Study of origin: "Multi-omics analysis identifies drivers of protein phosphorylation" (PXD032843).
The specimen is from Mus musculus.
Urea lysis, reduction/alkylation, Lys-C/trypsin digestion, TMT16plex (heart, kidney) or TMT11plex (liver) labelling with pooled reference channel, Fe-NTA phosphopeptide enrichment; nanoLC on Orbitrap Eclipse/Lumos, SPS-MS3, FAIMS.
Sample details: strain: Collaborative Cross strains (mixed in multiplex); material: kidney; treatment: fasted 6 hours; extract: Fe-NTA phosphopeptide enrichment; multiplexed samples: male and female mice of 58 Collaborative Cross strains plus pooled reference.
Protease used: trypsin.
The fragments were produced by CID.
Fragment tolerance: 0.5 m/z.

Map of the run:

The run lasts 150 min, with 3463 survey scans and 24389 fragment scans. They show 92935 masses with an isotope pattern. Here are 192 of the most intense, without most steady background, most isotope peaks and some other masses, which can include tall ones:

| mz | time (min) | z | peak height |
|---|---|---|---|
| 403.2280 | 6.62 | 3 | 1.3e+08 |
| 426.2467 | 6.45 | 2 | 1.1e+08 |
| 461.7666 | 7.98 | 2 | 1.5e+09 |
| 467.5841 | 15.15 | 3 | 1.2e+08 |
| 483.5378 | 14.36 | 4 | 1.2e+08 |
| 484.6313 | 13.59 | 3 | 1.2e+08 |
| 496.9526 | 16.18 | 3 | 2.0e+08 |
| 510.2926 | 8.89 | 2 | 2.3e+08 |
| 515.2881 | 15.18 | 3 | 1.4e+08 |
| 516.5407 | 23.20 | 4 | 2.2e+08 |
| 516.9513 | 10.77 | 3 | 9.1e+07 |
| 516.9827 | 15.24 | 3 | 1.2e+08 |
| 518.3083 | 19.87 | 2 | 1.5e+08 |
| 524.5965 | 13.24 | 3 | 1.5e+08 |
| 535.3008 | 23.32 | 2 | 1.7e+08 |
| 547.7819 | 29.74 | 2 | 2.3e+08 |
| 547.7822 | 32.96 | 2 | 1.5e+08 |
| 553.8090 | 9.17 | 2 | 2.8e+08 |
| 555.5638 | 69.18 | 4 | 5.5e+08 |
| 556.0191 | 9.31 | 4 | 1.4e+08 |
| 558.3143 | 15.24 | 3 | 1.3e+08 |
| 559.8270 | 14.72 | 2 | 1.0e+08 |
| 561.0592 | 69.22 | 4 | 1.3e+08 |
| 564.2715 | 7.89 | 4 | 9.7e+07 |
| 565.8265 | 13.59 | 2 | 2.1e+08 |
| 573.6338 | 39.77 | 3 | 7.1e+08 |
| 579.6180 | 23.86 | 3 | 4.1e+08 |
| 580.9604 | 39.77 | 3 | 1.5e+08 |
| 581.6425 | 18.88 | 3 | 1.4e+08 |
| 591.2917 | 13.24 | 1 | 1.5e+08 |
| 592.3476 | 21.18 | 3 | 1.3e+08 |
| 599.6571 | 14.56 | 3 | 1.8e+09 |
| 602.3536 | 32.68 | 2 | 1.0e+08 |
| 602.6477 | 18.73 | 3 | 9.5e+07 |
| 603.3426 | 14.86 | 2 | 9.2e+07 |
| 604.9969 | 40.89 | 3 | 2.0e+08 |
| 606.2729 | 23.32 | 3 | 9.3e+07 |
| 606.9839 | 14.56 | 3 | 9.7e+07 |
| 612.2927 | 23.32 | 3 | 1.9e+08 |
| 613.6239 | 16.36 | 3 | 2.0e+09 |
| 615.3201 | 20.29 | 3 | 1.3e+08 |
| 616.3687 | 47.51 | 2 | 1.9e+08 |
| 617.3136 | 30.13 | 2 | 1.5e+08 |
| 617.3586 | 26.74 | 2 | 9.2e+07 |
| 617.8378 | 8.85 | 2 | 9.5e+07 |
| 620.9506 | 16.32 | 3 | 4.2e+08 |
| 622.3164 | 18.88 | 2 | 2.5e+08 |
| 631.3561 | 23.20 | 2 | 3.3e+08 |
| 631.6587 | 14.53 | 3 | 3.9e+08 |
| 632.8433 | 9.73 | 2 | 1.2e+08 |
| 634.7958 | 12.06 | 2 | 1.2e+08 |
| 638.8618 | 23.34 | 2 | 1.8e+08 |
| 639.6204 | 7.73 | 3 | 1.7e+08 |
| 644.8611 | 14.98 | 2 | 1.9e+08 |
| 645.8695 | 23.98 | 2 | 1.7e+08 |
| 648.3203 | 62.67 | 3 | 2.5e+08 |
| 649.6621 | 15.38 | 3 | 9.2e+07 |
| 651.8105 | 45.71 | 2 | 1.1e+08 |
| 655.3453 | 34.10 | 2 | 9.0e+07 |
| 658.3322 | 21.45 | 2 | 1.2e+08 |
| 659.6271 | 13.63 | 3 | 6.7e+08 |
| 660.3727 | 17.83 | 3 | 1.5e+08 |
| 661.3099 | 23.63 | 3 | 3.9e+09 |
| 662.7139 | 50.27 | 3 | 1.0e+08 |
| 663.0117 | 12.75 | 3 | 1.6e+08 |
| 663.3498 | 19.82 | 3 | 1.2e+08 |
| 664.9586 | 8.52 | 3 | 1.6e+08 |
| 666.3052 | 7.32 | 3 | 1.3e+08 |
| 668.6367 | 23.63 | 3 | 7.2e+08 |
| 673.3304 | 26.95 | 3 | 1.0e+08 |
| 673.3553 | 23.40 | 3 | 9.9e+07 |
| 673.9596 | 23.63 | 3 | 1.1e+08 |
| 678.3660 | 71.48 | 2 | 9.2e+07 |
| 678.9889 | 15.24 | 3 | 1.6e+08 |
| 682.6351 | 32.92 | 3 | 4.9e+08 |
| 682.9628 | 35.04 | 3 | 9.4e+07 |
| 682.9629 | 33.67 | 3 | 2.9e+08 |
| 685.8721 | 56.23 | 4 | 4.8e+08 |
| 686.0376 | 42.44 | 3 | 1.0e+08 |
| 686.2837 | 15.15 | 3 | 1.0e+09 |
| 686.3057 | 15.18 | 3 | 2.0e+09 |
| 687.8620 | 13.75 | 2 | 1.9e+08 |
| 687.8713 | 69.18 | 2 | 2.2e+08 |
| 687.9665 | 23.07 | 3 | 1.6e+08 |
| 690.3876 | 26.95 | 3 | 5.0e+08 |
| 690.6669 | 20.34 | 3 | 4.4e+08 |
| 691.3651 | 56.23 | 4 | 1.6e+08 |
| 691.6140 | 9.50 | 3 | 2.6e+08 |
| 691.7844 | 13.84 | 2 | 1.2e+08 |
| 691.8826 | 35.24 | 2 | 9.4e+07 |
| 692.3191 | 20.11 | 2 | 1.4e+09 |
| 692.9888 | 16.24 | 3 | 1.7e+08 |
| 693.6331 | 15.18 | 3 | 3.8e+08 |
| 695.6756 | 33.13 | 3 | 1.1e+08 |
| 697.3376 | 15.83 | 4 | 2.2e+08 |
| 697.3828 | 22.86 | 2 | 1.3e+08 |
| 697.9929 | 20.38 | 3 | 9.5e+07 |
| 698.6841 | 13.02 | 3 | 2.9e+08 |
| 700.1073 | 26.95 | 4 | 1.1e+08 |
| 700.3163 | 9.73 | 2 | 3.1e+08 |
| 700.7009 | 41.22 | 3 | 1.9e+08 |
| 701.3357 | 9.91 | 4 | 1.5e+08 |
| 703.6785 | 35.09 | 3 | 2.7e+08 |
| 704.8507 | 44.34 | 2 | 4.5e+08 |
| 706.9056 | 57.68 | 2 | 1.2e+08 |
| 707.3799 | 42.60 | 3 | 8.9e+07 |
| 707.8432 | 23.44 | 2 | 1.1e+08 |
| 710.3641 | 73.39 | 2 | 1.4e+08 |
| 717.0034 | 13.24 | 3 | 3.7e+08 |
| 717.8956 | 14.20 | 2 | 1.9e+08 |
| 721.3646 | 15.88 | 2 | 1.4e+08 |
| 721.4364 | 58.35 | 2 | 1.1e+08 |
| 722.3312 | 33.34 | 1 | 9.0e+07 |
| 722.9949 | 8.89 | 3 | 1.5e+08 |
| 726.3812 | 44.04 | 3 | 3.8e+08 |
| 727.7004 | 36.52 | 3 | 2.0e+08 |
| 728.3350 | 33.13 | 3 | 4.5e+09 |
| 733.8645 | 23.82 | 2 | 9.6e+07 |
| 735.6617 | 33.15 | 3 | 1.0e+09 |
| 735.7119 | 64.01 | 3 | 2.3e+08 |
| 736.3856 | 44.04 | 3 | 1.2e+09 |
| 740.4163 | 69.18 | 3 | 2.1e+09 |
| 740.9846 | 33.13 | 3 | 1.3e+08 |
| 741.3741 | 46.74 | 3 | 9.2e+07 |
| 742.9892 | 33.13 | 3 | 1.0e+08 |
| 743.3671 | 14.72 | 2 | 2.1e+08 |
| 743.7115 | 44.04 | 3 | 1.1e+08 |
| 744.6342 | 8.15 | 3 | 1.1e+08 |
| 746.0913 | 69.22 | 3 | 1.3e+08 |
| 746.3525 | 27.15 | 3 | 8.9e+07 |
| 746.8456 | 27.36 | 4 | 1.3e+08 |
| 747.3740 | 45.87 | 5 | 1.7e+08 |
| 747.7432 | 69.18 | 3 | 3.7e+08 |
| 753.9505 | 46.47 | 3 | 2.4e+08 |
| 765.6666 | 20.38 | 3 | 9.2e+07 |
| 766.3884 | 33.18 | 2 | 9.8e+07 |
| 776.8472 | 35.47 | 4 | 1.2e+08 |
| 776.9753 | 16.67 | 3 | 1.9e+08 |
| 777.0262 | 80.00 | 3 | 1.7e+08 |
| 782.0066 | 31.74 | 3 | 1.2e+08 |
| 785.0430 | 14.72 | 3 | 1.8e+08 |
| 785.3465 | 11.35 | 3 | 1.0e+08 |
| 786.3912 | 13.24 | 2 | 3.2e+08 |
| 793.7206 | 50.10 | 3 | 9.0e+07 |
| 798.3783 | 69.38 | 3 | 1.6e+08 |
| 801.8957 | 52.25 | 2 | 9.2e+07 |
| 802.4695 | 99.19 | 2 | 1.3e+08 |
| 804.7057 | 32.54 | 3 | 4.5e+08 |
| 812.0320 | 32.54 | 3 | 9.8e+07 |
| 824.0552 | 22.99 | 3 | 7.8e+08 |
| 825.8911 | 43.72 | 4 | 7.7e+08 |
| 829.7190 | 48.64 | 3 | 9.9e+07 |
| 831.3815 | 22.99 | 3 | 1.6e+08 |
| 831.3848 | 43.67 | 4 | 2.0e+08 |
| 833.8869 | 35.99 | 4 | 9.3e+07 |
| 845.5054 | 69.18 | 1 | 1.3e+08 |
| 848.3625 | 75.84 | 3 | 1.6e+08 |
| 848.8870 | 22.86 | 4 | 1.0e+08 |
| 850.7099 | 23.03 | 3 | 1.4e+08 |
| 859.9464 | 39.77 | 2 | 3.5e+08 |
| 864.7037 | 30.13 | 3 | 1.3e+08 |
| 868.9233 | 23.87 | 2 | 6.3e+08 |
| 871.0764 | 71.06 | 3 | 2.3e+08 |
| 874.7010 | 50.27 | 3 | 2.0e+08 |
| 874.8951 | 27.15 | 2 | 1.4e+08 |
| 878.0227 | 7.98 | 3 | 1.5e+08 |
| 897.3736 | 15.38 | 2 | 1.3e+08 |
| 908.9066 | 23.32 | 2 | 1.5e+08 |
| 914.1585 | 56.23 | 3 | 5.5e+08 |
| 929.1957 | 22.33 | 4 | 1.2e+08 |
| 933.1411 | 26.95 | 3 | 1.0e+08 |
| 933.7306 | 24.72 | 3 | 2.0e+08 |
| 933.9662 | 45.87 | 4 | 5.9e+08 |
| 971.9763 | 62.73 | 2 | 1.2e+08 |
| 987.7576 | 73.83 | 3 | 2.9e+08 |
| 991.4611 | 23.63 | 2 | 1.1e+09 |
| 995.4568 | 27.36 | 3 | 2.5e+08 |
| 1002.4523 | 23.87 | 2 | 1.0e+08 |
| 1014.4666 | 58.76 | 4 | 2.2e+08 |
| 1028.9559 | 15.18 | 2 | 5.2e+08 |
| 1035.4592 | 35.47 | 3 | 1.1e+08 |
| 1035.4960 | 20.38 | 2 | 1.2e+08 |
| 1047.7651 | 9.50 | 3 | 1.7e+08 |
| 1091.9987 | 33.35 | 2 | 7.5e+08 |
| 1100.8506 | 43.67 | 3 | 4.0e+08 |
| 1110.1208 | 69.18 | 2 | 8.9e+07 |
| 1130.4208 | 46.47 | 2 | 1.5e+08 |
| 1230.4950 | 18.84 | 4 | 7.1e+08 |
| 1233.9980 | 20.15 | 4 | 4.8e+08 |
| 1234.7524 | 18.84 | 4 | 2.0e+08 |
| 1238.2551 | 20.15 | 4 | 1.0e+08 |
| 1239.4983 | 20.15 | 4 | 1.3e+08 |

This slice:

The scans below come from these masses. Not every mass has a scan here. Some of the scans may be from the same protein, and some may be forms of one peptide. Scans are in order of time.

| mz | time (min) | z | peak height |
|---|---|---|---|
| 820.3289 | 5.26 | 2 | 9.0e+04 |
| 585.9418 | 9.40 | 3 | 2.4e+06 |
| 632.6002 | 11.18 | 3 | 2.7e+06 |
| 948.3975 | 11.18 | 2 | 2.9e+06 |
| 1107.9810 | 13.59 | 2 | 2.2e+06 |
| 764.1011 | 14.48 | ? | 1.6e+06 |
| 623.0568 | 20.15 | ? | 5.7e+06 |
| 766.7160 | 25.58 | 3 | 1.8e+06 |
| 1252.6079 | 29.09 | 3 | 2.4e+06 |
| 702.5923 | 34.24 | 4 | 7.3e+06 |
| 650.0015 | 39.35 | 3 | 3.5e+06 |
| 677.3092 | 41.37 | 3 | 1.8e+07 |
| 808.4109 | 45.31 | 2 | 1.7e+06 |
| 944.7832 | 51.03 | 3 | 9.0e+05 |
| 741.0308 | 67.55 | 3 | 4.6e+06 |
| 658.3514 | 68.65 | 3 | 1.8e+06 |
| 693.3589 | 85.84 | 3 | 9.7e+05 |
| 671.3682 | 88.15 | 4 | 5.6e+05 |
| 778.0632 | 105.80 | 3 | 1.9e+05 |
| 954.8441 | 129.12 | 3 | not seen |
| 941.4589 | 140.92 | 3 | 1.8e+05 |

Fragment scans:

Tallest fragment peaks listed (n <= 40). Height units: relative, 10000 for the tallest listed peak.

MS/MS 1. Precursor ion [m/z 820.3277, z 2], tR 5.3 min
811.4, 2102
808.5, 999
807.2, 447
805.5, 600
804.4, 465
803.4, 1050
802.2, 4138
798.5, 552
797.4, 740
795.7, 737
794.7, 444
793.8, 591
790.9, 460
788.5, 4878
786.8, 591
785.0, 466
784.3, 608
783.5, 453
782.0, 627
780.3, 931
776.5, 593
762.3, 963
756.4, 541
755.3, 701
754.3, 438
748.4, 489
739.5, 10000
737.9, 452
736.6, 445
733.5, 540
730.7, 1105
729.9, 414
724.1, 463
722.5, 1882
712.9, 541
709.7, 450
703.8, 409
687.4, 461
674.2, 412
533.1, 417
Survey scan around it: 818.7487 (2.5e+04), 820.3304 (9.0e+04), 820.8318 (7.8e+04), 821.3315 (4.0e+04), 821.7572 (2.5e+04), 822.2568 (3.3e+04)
Matches: {"(+304.21)-M(+15.99)ES(+79.97)TEENEDR": 0.65, "(+304.21)-M(+15.99)EST(+79.97)EENEDR": 0.25}
Source protein: Protein PML (Pml, Q60953)
Explained peaks (first sequence): 533.1 (y4), 748.4 (b3), 811.4 (p-H2O++)

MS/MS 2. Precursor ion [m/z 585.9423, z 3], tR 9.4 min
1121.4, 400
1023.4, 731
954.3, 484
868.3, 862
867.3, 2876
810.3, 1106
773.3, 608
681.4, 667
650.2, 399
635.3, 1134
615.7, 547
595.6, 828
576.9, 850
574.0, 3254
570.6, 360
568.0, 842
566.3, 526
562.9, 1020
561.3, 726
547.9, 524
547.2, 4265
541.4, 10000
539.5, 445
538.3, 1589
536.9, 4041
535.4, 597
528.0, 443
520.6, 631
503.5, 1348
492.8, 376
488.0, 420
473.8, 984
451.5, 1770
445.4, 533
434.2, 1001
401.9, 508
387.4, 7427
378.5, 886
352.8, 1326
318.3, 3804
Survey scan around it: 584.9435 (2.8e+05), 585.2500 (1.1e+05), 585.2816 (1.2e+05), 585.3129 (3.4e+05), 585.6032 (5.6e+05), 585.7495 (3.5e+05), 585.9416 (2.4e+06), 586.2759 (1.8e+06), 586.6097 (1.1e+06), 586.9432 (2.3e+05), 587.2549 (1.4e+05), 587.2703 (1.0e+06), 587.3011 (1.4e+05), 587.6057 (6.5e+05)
Matches: {"(+304.21)-TC(+57.02)DEGSS(+79.97)PSK(+304.21)": 0.98}
Source protein: NK-tumor recognition protein (Nktr, P30415)
Explained peaks: 318.3 (y3++), 352.8 (y4-H3PO4++), 401.9 (y4++), 434.2 (b5++ or y1-NH3), 445.4 (y5++), 451.5 (y1), 473.8 (y6++), 547.2 (y8-H3PO4++), 566.3 (b2), 595.6 (y8++), 635.3 (y3), 681.4 (b3), 810.3 (b4), 867.3 (b5), 868.3 (b5 M+1), 954.3 (b6), 1023.4 (b7-H3PO4), 1121.4 (b7)

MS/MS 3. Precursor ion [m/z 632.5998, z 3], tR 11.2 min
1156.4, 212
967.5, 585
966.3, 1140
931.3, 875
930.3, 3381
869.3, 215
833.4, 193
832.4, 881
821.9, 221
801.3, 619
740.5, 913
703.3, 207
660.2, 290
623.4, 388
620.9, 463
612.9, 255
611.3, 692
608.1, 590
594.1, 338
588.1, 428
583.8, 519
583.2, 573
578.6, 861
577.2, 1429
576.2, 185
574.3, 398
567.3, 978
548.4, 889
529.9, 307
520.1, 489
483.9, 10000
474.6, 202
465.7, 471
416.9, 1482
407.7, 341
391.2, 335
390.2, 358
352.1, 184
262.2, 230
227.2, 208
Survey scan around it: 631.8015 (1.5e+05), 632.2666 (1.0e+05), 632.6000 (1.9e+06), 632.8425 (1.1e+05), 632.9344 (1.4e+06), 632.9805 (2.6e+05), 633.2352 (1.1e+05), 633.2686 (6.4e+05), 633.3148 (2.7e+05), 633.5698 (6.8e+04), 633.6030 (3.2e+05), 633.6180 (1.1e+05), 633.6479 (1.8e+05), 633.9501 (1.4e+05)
Matches: {"(+304.21)-AS(+79.97)EEEPEYGEESR": 0.99}
Source protein: Secretogranin-1 (Chgb, P16014)
Explained peaks: 262.2 (y2), 416.9 (b5-H3PO4++), 474.6 (y8-H2O++), 483.9 (y8++), 520.1 (y4), 529.9 (b7-H3PO4++), 548.4 (y9++), 574.3 (b3-H3PO4), 577.2 (y5), 578.6 (b7++), 611.3 (b8-H3PO4++), 612.9 (y10++), 660.2 (b8++), 703.3 (b4-H3PO4), 801.3 (b4), 832.4 (b5-H3PO4), 833.4 (b5-H3PO4 M+1), 869.3 (y7), 930.3 (b5), 931.3 (b5 M+1), 966.3 (y8), 967.5 (y8 M+1), 1156.4 (b7)

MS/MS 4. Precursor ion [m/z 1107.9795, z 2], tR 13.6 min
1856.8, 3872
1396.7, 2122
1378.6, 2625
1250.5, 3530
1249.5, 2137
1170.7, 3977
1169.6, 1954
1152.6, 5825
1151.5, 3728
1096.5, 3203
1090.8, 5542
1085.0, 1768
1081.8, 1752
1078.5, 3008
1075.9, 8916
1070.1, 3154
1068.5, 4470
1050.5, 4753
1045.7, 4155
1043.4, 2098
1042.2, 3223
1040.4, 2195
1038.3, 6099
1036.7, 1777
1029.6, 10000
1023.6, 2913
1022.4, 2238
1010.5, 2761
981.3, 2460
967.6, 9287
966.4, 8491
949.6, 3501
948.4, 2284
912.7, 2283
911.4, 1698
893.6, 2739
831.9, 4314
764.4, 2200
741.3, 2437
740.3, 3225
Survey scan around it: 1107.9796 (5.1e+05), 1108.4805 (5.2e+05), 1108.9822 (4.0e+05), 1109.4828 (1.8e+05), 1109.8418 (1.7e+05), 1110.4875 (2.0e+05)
Matches: {"(+304.21)-YRASEEEPEYGEES(+79.97)R": 0.65, "(+304.21)-YRAS(+79.97)EEEPEYGEESR": 0.25}
Source protein: Secretogranin-1 (Chgb, P16014)
Explained peaks (first sequence): 764.4 (b4-H2O), 893.6 (b5-H2O), 911.4 (b5), 948.4 (y8-H3PO4), 949.6 (y7), 1022.4 (b6-H2O), 1023.6 (b6-NH3), 1040.4 (b6), 1151.5 (b7-H2O), 1169.6 (b7), 1249.5 (b8-NH3), 1378.6 (b9-NH3)

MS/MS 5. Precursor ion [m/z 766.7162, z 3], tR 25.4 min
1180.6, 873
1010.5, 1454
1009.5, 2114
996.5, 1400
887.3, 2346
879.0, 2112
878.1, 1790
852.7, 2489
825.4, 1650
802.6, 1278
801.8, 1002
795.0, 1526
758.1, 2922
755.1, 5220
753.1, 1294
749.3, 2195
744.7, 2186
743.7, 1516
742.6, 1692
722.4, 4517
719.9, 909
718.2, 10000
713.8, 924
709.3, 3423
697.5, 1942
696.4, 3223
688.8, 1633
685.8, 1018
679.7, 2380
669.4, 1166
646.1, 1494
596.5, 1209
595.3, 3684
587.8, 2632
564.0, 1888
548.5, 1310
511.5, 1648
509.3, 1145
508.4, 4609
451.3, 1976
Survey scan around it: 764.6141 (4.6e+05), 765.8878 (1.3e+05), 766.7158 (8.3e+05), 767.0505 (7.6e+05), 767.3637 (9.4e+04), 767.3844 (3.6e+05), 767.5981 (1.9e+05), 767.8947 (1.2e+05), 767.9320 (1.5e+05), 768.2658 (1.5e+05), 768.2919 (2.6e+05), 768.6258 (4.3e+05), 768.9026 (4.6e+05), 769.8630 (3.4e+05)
Matches: {"(+304.21)-QDSSTSVTS(+79.97)PVETSGK(+304.21)": 0.85, "(+304.21)-QDSSTSVT(+79.97)SPVETSGK(+304.21)": 0.10}
Source protein: NK-tumor recognition protein (Nktr, P30415)
Explained peaks (first sequence): 451.3 (y1), 508.4 (y2), 509.3 (y2 M+1), 595.3 (y3), 596.5 (y3 M+1), 646.1 (y10-H3PO4++), 696.4 (y4), 722.4 (b4), 753.1 (b12-H3PO4++), 801.8 (b12++), 825.4 (y5), 1009.5 (b7), 1010.5 (b7 M+1)

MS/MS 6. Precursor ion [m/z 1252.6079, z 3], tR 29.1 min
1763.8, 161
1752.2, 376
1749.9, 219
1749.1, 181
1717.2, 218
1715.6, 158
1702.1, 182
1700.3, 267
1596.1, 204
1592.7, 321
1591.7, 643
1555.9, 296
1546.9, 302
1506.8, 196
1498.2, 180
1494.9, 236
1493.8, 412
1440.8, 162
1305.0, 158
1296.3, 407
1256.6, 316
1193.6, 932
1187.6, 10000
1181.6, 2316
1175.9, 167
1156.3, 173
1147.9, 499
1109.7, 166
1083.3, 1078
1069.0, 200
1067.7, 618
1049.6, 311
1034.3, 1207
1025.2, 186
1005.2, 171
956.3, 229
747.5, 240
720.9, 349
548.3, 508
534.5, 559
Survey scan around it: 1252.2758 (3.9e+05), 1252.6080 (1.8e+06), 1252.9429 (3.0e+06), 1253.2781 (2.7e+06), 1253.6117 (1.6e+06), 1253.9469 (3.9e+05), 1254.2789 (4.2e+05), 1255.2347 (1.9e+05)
Matches: {"(+304.21)-QK(+304.21)S(+79.97)DAEEDGVTGS(+79.97)QDEEDSK(+304.21)PK(+304.21)": 0.55, "(+304.21)-QK(+304.21)S(+79.97)DAEEDGVT(+79.97)GSQDEEDSK(+304.21)PK(+304.21)": 0.30}
Source protein: Calnexin (Canx, P35564)
Explained peaks (first sequence): 534.5 (y4++), 548.3 (y2), 720.9 (y7++), 747.5 (b8-H3PO4++), 956.3 (y12-H3PO4++), 1034.3 (y14-H3PO4++), 1049.6 (b4-H3PO4), 1067.7 (y4), 1083.3 (y14++), 1440.8 (y7), 1493.8 (b8-H3PO4), 1494.9 (b8-H3PO4 M+1), 1591.7 (b8), 1592.7 (b8 M+1)

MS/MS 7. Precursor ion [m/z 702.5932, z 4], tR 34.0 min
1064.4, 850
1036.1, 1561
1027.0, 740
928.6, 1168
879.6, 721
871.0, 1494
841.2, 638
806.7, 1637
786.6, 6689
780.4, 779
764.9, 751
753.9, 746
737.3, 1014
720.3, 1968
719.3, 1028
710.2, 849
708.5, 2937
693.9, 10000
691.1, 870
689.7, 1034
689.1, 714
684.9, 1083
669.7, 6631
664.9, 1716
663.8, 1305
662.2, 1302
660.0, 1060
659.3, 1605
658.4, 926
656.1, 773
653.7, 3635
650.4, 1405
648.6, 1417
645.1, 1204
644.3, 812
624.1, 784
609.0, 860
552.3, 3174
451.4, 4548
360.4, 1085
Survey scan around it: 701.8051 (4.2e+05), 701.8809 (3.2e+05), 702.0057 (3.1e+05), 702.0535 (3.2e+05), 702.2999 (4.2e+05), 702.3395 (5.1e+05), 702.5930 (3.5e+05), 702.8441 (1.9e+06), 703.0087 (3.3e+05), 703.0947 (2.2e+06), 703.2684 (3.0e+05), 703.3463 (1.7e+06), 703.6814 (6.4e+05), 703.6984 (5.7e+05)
Matches: {"(+304.21)-WAS(+79.97)SREDAGAPVEDSQGQTK(+304.21)": 0.50, "(+304.21)-WASS(+79.97)REDAGAPVEDSQGQTK(+304.21)": 0.50}
Source protein: Secretogranin-1 (Chgb, P16014)
Explained peaks (first sequence): 451.4 (y1), 552.3 (y2), 609.0 (b7++), 624.1 (b9-H3PO4++), 644.3 (b8++), 659.3 (b10-H3PO4++), 664.9 (y16+++), 693.9 (y17+++), 708.5 (b10++), 719.3 (y4-H2O), 720.3 (y4-NH3), 737.3 (y4), 806.7 (b12++), 871.0 (b13++), 879.6 (b14-H3PO4++), 928.6 (b14++), 1027.0 (b16-H2O++), 1036.1 (b16++), 1064.4 (b17++)

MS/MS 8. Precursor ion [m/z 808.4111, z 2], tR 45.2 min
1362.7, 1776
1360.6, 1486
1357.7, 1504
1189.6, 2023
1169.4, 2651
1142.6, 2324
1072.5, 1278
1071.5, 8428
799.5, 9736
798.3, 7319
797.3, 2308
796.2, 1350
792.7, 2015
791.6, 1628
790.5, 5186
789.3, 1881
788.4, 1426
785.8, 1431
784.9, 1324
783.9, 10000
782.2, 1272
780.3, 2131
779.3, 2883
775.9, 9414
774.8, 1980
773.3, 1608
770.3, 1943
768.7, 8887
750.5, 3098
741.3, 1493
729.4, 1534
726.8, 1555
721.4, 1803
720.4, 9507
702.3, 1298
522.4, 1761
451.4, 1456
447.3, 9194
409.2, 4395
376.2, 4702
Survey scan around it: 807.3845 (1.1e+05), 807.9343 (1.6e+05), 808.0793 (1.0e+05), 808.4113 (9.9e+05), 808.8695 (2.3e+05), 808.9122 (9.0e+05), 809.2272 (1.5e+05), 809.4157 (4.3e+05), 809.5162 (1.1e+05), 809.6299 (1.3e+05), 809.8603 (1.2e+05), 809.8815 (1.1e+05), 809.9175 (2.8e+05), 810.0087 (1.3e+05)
Matches: {"(+304.21)-AAPGGAS(+79.97)PTIFSR": 0.98}
Source protein: Adenosine 5'-monophosphoramidase HINT2 (Hint2, Q9D0S9)
Explained peaks: 376.2 (b1), 409.2 (y3), 447.3 (b2), 522.4 (y4), 702.3 (y6-H2O), 720.4 (y6), 721.4 (y6 M+1), 729.4 (b6), 798.3 (b7-H3PO4), 799.5 (p-H2O++), 1071.5 (y11-H3PO4), 1072.5 (y10), 1142.6 (y12-H3PO4), 1169.4 (y11), 1189.6 (b10-H2O)

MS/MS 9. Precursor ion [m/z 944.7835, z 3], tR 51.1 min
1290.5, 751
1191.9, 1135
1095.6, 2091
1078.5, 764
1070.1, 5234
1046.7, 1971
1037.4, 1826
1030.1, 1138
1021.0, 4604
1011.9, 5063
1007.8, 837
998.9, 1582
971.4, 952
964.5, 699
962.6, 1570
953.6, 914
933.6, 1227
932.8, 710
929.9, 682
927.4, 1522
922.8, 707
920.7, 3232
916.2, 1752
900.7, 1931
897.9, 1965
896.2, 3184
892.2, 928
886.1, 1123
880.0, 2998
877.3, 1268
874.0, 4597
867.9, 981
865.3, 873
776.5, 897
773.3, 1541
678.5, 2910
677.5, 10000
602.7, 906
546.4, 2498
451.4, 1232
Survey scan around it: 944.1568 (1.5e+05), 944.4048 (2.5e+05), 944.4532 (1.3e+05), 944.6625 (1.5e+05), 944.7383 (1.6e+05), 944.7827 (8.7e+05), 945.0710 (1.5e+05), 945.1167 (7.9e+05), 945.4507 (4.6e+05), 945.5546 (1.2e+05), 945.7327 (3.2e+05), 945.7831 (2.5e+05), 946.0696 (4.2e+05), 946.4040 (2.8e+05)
Matches: {"(+304.21)-ATS(+79.97)PPHLDGTS(+79.97)NPESTVPEK(+304.21)": 0.55, "(+304.21)-ATS(+79.97)PPHLDGT(+79.97)SNPESTVPEK(+304.21)": 0.15, "(+304.21)-ATS(+79.97)PPHLDGTSNPES(+79.97)TVPEK(+304.21)": 0.10, "(+304.21)-AT(+79.97)SPPHLDGTS(+79.97)NPESTVPEK(+304.21)": 0.05}
Source protein: Protein PML (Pml, Q60953)
Explained peaks (first sequence): 451.4 (y1), 546.4 (b3-H3PO4), 602.7 (b8++), 677.5 (y3), 678.5 (y3 M+1), 773.3 (b12-H3PO4++), 776.5 (y4), 877.3 (y5 or b6-H3PO4), 886.1 (b14-H3PO4++), 920.7 (y14-H2O++), 964.5 (y6), 1046.7 (y16++), 1191.9 (b19++)

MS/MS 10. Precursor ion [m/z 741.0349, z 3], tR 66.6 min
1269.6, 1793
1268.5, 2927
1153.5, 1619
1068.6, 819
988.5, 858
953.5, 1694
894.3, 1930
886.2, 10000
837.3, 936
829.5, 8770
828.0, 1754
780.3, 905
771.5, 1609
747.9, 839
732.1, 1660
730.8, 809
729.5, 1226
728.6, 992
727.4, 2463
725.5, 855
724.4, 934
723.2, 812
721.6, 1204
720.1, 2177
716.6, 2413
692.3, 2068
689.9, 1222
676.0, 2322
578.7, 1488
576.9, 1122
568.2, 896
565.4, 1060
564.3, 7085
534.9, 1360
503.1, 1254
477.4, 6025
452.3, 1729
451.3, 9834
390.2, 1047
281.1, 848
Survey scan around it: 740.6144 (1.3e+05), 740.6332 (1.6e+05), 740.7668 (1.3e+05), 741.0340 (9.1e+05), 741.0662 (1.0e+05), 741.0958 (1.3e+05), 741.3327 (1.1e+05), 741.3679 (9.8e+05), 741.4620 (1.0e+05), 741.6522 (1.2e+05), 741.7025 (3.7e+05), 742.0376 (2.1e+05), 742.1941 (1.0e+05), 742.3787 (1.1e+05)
Matches: {"(+304.21)-SVSSS(+79.97)SSFDPEYIK(+304.21)": 0.30, "(+304.21)-SVSS(+79.97)SSSFDPEYIK(+304.21)": 0.25, "(+304.21)-SVSSSS(+79.97)SFDPEYIK(+304.21)": 0.20, "(+304.21)-SVS(+79.97)SSSSFDPEYIK(+304.21)": 0.15}
Source protein: Rho GTPase-activating protein 29 (Arhgap29, Q8CGF1)
Explained peaks (first sequence): 451.3 (y1), 452.3 (y1 M+1), 477.4 (y5++), 534.9 (y6++), 564.3 (y2), 565.4 (y2 M+1), 568.2 (b8-H2O++), 727.4 (y3), 728.6 (y3 M+1), 747.9 (b11++), 780.3 (b12-H3PO4++), 829.5 (b12++), 886.2 (b13++), 953.5 (y5), 1068.6 (y6), 1153.5 (b8), 1268.5 (b9), 1269.6 (b9 M+1)

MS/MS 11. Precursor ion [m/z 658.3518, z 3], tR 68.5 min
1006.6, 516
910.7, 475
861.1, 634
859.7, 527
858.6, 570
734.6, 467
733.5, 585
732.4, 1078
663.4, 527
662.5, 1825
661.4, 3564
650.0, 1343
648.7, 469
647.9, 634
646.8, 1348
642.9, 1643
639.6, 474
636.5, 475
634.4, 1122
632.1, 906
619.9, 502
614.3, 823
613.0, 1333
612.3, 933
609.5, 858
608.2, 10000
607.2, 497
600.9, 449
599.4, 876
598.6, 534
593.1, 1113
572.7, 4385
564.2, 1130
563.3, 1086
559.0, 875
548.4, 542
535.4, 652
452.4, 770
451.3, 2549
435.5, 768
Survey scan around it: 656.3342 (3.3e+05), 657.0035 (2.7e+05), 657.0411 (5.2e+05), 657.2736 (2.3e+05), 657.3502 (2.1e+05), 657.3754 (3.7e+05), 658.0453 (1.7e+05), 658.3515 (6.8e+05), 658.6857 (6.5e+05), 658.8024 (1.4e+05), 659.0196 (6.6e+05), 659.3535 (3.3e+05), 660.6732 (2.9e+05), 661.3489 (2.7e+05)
Matches: {"(+304.21)-S(+79.97)MSVDLSHAPLK(+304.21)": 0.50, "(+304.21)-SMS(+79.97)VDLSHAPLK(+304.21)": 0.45}
Source protein: Bridge-like lipid transfer protein family member 3B (Bltp3b, A2RSJ4)
Explained peaks (first sequence): 435.5 (y5++), 451.3 (y1), 452.4 (y1 M+1), 535.4 (y7++), 564.2 (y2), 572.7 (b8-H3PO4++), 593.1 (y8++), 608.2 (b9-H3PO4++), 612.3 (b8-H2O++), 642.9 (y9++), 661.4 (y3), 662.5 (y3 M+1), 732.4 (y4), 733.5 (y4 M+1), 1006.6 (b7-H3PO4)

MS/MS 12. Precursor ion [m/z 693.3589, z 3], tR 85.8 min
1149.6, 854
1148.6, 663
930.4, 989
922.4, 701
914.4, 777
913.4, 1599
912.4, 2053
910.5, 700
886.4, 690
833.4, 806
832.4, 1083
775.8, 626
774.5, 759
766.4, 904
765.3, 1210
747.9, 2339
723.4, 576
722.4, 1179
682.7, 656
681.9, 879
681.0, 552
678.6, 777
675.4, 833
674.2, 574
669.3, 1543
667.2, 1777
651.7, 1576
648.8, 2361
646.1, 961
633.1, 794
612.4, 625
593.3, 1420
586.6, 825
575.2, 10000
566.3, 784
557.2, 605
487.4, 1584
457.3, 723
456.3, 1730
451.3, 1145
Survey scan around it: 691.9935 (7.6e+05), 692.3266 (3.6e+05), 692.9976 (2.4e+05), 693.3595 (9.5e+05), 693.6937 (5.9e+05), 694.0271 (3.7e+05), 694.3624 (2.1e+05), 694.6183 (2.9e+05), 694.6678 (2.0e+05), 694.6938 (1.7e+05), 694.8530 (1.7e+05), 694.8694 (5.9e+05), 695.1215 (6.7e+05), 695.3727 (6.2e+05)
Matches: {"(+304.21)-LS(+79.97)PTFPESIEHPLAR": 0.99}
Source protein: RNA-binding E3 ubiquitin-protein ligase MEX3C (Mex3c, Q05A36)
Explained peaks: 456.3 (y4), 457.3 (y4 M+1), 487.4 (b2-H3PO4), 557.2 (a2), 575.2 (y10++ or y5-H2O), 593.3 (y5), 648.8 (y11++), 722.4 (y6), 723.4 (y6 M+1), 747.9 (y13++), 765.3 (b4-H2O), 832.4 (b5-H3PO4), 912.4 (b5-H2O), 922.4 (y8), 930.4 (b5), 1148.6 (y10)

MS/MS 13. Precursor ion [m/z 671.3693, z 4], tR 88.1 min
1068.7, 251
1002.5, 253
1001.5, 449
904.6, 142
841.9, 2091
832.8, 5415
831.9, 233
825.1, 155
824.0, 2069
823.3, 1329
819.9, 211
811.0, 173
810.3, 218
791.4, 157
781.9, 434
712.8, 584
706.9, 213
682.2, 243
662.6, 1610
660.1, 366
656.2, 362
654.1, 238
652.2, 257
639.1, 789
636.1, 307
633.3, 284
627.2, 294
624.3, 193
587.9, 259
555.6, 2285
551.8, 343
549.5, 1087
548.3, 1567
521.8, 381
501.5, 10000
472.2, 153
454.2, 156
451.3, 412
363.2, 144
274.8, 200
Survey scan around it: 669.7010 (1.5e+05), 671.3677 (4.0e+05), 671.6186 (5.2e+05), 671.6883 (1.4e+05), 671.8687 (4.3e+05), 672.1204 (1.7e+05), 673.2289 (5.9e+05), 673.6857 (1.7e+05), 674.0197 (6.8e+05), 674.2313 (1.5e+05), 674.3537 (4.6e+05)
Matches: {"(+304.21)-RGSADIIPLT(+79.97)ATTPPC(+57.02)VPK(+304.21)": 0.50, "(+304.21)-RGSADIIPLTATT(+79.97)PPC(+57.02)VPK(+304.21)": 0.15, "(+304.21)-RGSADIIPLTAT(+79.97)TPPC(+57.02)VPK(+304.21)": 0.15, "(+304.21)-RGS(+79.97)ADIIPLTATTPPC(+57.02)VPK(+304.21)": 0.05}
Source protein: SH3 and PX domain-containing protein 2A (Sh3pxd2a, O89032)
Explained peaks (first sequence): 451.3 (y1), 501.5 (y6++), 548.3 (y2), 551.8 (y7++), 656.2 (b10-H3PO4++), 781.9 (b12-H2O++), 791.4 (b5), 841.9 (b13++), 1001.5 (y6), 1002.5 (y6 M+1)

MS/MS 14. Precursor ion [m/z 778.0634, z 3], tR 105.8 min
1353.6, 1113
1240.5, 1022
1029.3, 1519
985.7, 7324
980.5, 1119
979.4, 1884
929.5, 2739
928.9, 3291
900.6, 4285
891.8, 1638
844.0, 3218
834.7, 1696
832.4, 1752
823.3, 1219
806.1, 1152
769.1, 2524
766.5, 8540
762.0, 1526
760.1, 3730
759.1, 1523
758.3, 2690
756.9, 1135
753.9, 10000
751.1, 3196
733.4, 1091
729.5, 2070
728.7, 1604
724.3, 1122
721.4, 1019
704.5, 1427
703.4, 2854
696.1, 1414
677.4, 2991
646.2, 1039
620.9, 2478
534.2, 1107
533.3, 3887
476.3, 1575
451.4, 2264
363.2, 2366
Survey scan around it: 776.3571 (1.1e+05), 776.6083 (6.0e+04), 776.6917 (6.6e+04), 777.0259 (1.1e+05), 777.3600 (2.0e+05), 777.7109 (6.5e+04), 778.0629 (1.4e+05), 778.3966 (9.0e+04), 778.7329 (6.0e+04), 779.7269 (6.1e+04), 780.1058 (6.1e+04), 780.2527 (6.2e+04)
Matches: {"(+304.21)-TTT(+79.97)PPDSGVLFEGLGISTR": 0.55, "(+304.21)-TTTPPDS(+79.97)GVLFEGLGISTR": 0.15, "(+304.21)-TT(+79.97)TPPDSGVLFEGLGISTR": 0.10, "(+304.21)-T(+79.97)TTPPDSGVLFEGLGISTR": 0.10}
Source protein: E3 ubiquitin-protein ligase Topors (Topors, Q80Z37)
Explained peaks (first sequence): 363.2 (y3), 476.3 (y4), 533.3 (y5), 534.2 (y5 M+1), 620.9 (b9++), 646.2 (y6), 677.4 (b10++), 703.4 (y7), 704.5 (y7 M+1), 751.1 (b11++), 766.5 (b12-H3PO4++), 823.3 (y16++), 832.4 (y8), 844.0 (b13++), 900.6 (b14++), 928.9 (b15++), 979.4 (y9 or b6-H2O), 985.7 (b16++), 1029.3 (b17++), 1240.5 (b9), 1353.6 (b10)

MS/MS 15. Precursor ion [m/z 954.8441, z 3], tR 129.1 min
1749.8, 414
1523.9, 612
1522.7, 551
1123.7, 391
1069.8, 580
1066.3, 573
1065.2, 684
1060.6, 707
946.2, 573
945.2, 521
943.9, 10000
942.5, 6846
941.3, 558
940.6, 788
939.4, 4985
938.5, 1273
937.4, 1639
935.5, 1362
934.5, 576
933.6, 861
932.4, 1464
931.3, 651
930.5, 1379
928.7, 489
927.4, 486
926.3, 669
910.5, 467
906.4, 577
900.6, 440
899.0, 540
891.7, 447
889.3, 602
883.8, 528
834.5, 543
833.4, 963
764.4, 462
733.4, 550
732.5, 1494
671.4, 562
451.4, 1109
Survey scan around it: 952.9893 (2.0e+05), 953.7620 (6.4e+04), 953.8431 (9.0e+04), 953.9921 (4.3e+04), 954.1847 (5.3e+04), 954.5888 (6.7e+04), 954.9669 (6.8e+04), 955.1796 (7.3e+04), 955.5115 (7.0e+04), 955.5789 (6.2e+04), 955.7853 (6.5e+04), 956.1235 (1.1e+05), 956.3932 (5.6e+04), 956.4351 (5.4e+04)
Matches: {"(+304.21)-SSIS(+79.97)TVYVDWPEPALTPAIK(+304.21)": 0.35, "(+304.21)-SS(+79.97)ISTVYVDWPEPALTPAIK(+304.21)": 0.30, "(+304.21)-SSIST(+79.97)VYVDWPEPALTPAIK(+304.21)": 0.10, "(+304.21)-S(+79.97)SISTVYVDWPEPALTPAIK(+304.21)": 0.10}
Source protein: Claudin-23 (Cldn23, Q9D7D7)
Explained peaks (first sequence): 451.4 (y1), 732.5 (y4), 733.4 (y4 M+1), 764.4 (y11++), 833.4 (y5), 834.5 (y5 M+1), 928.7 (y6-H2O), 941.3 (b6-H2O), 943.9 (y14-H2O++ or y14-NH3++), 1123.7 (b8-H3PO4), 1522.7 (b10), 1523.9 (b10 M+1)

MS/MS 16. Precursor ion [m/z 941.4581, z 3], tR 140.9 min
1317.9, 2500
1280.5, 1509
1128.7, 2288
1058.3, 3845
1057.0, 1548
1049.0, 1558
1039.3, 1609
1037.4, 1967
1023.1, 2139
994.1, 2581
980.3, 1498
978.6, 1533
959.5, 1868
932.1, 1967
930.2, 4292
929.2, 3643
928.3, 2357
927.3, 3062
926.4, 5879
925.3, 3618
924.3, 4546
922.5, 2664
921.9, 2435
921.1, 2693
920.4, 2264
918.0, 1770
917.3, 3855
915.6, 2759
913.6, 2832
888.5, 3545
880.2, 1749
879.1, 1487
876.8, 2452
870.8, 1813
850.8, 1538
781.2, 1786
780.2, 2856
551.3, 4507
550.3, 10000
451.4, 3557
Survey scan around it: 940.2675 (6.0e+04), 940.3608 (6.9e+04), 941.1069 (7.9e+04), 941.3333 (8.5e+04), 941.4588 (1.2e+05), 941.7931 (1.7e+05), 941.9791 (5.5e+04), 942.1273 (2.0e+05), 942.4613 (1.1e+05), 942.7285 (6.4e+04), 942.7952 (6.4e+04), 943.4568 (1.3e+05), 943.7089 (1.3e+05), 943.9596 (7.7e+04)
Matches: {"(+42.01)-M(+15.99)EDFQASEETAFVVDEVSSIVK(+304.21)": 0.60}
Source protein: Dynein light chain Tctex-type 1 (Dynlt1, P51807), if the peptide is right
Explained peaks: 451.4 (y1), 550.3 (y2), 551.3 (y2 M+1), 780.2 (b6), 781.2 (b6 M+1), 978.6 (y15++), 1037.4 (b18++)

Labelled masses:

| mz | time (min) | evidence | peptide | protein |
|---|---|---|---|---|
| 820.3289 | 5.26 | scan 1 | (+304.21)-M(+15.99)ES(+79.97)TEENEDR (site uncertain) | Pml |
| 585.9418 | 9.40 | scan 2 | (+304.21)-TC(+57.02)DEGSS(+79.97)PSK(+304.21) | Nktr |
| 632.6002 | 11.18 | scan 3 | (+304.21)-AS(+79.97)EEEPEYGEESR | Chgb |
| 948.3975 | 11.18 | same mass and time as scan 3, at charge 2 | (+304.21)-AS(+79.97)EEEPEYGEESR | Chgb |
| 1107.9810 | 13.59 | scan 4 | (+304.21)-YRASEEEPEYGEES(+79.97)R (site uncertain) | Chgb |
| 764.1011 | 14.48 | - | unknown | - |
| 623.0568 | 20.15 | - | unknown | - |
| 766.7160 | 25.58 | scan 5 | (+304.21)-QDSSTSVTS(+79.97)PVETSGK(+304.21) (site uncertain) | Nktr |
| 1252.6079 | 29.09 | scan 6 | (+304.21)-QK(+304.21)S(+79.97)DAEEDGVTGS(+79.97)QDEEDSK(+304.21)PK(+304.21) (site uncertain) | Canx |
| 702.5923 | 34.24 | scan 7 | (+304.21)-WAS(+79.97)SREDAGAPVEDSQGQTK(+304.21) (site uncertain) | Chgb |
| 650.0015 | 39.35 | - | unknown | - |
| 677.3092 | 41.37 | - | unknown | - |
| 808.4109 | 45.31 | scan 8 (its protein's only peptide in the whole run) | (+304.21)-AAPGGAS(+79.97)PTIFSR | Hint2 (rests on one peptide) |
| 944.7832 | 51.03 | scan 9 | (+304.21)-ATS(+79.97)PPHLDGTS(+79.97)NPESTVPEK(+304.21) (site uncertain) | Pml |
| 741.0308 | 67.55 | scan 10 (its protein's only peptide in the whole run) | (+304.21)-SVSSS(+79.97)SSFDPEYIK(+304.21) (site uncertain) | Arhgap29 (rests on one peptide) |
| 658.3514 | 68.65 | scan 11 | (+304.21)-S(+79.97)MSVDLSHAPLK(+304.21) (site uncertain) | Bltp3b |
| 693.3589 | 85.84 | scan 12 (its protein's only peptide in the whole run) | (+304.21)-LS(+79.97)PTFPESIEHPLAR | Mex3c (rests on one peptide) |
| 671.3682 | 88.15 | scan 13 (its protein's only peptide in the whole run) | (+304.21)-RGSADIIPLT(+79.97)ATTPPC(+57.02)VPK(+304.21) (site uncertain) | Sh3pxd2a (rests on one peptide) |
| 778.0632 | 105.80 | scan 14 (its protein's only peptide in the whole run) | (+304.21)-TTT(+79.97)PPDSGVLFEGLGISTR (site uncertain) | Topors (rests on one peptide) |
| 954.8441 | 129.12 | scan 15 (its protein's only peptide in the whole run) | (+304.21)-SSIS(+79.97)TVYVDWPEPALTPAIK(+304.21) (site uncertain) | Cldn23 (rests on one peptide) |
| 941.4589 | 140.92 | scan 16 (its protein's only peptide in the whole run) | (+42.01)-M(+15.99)EDFQASEETAFVVDEVSSIVK(+304.21) (uncertain) | Dynlt1, if the peptide is right (rests on one peptide) |

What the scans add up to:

- Scans 1 and 9: 2 peptides of Protein PML (Pml, Q60953). These scans cover residues 501-510 and 526-545 of its 885 residues.
- Scans 2 and 5: 2 peptides of NK-tumor recognition protein (Nktr, P30415). These scans cover residues 1054-1063 and 1187-1202 of its 1453 residues.
- Scans 3, 4 and 7: 3 peptides of Secretogranin-1 (Chgb, P16014). These scans cover residues 97-116 and 339-353 of its 677 residues.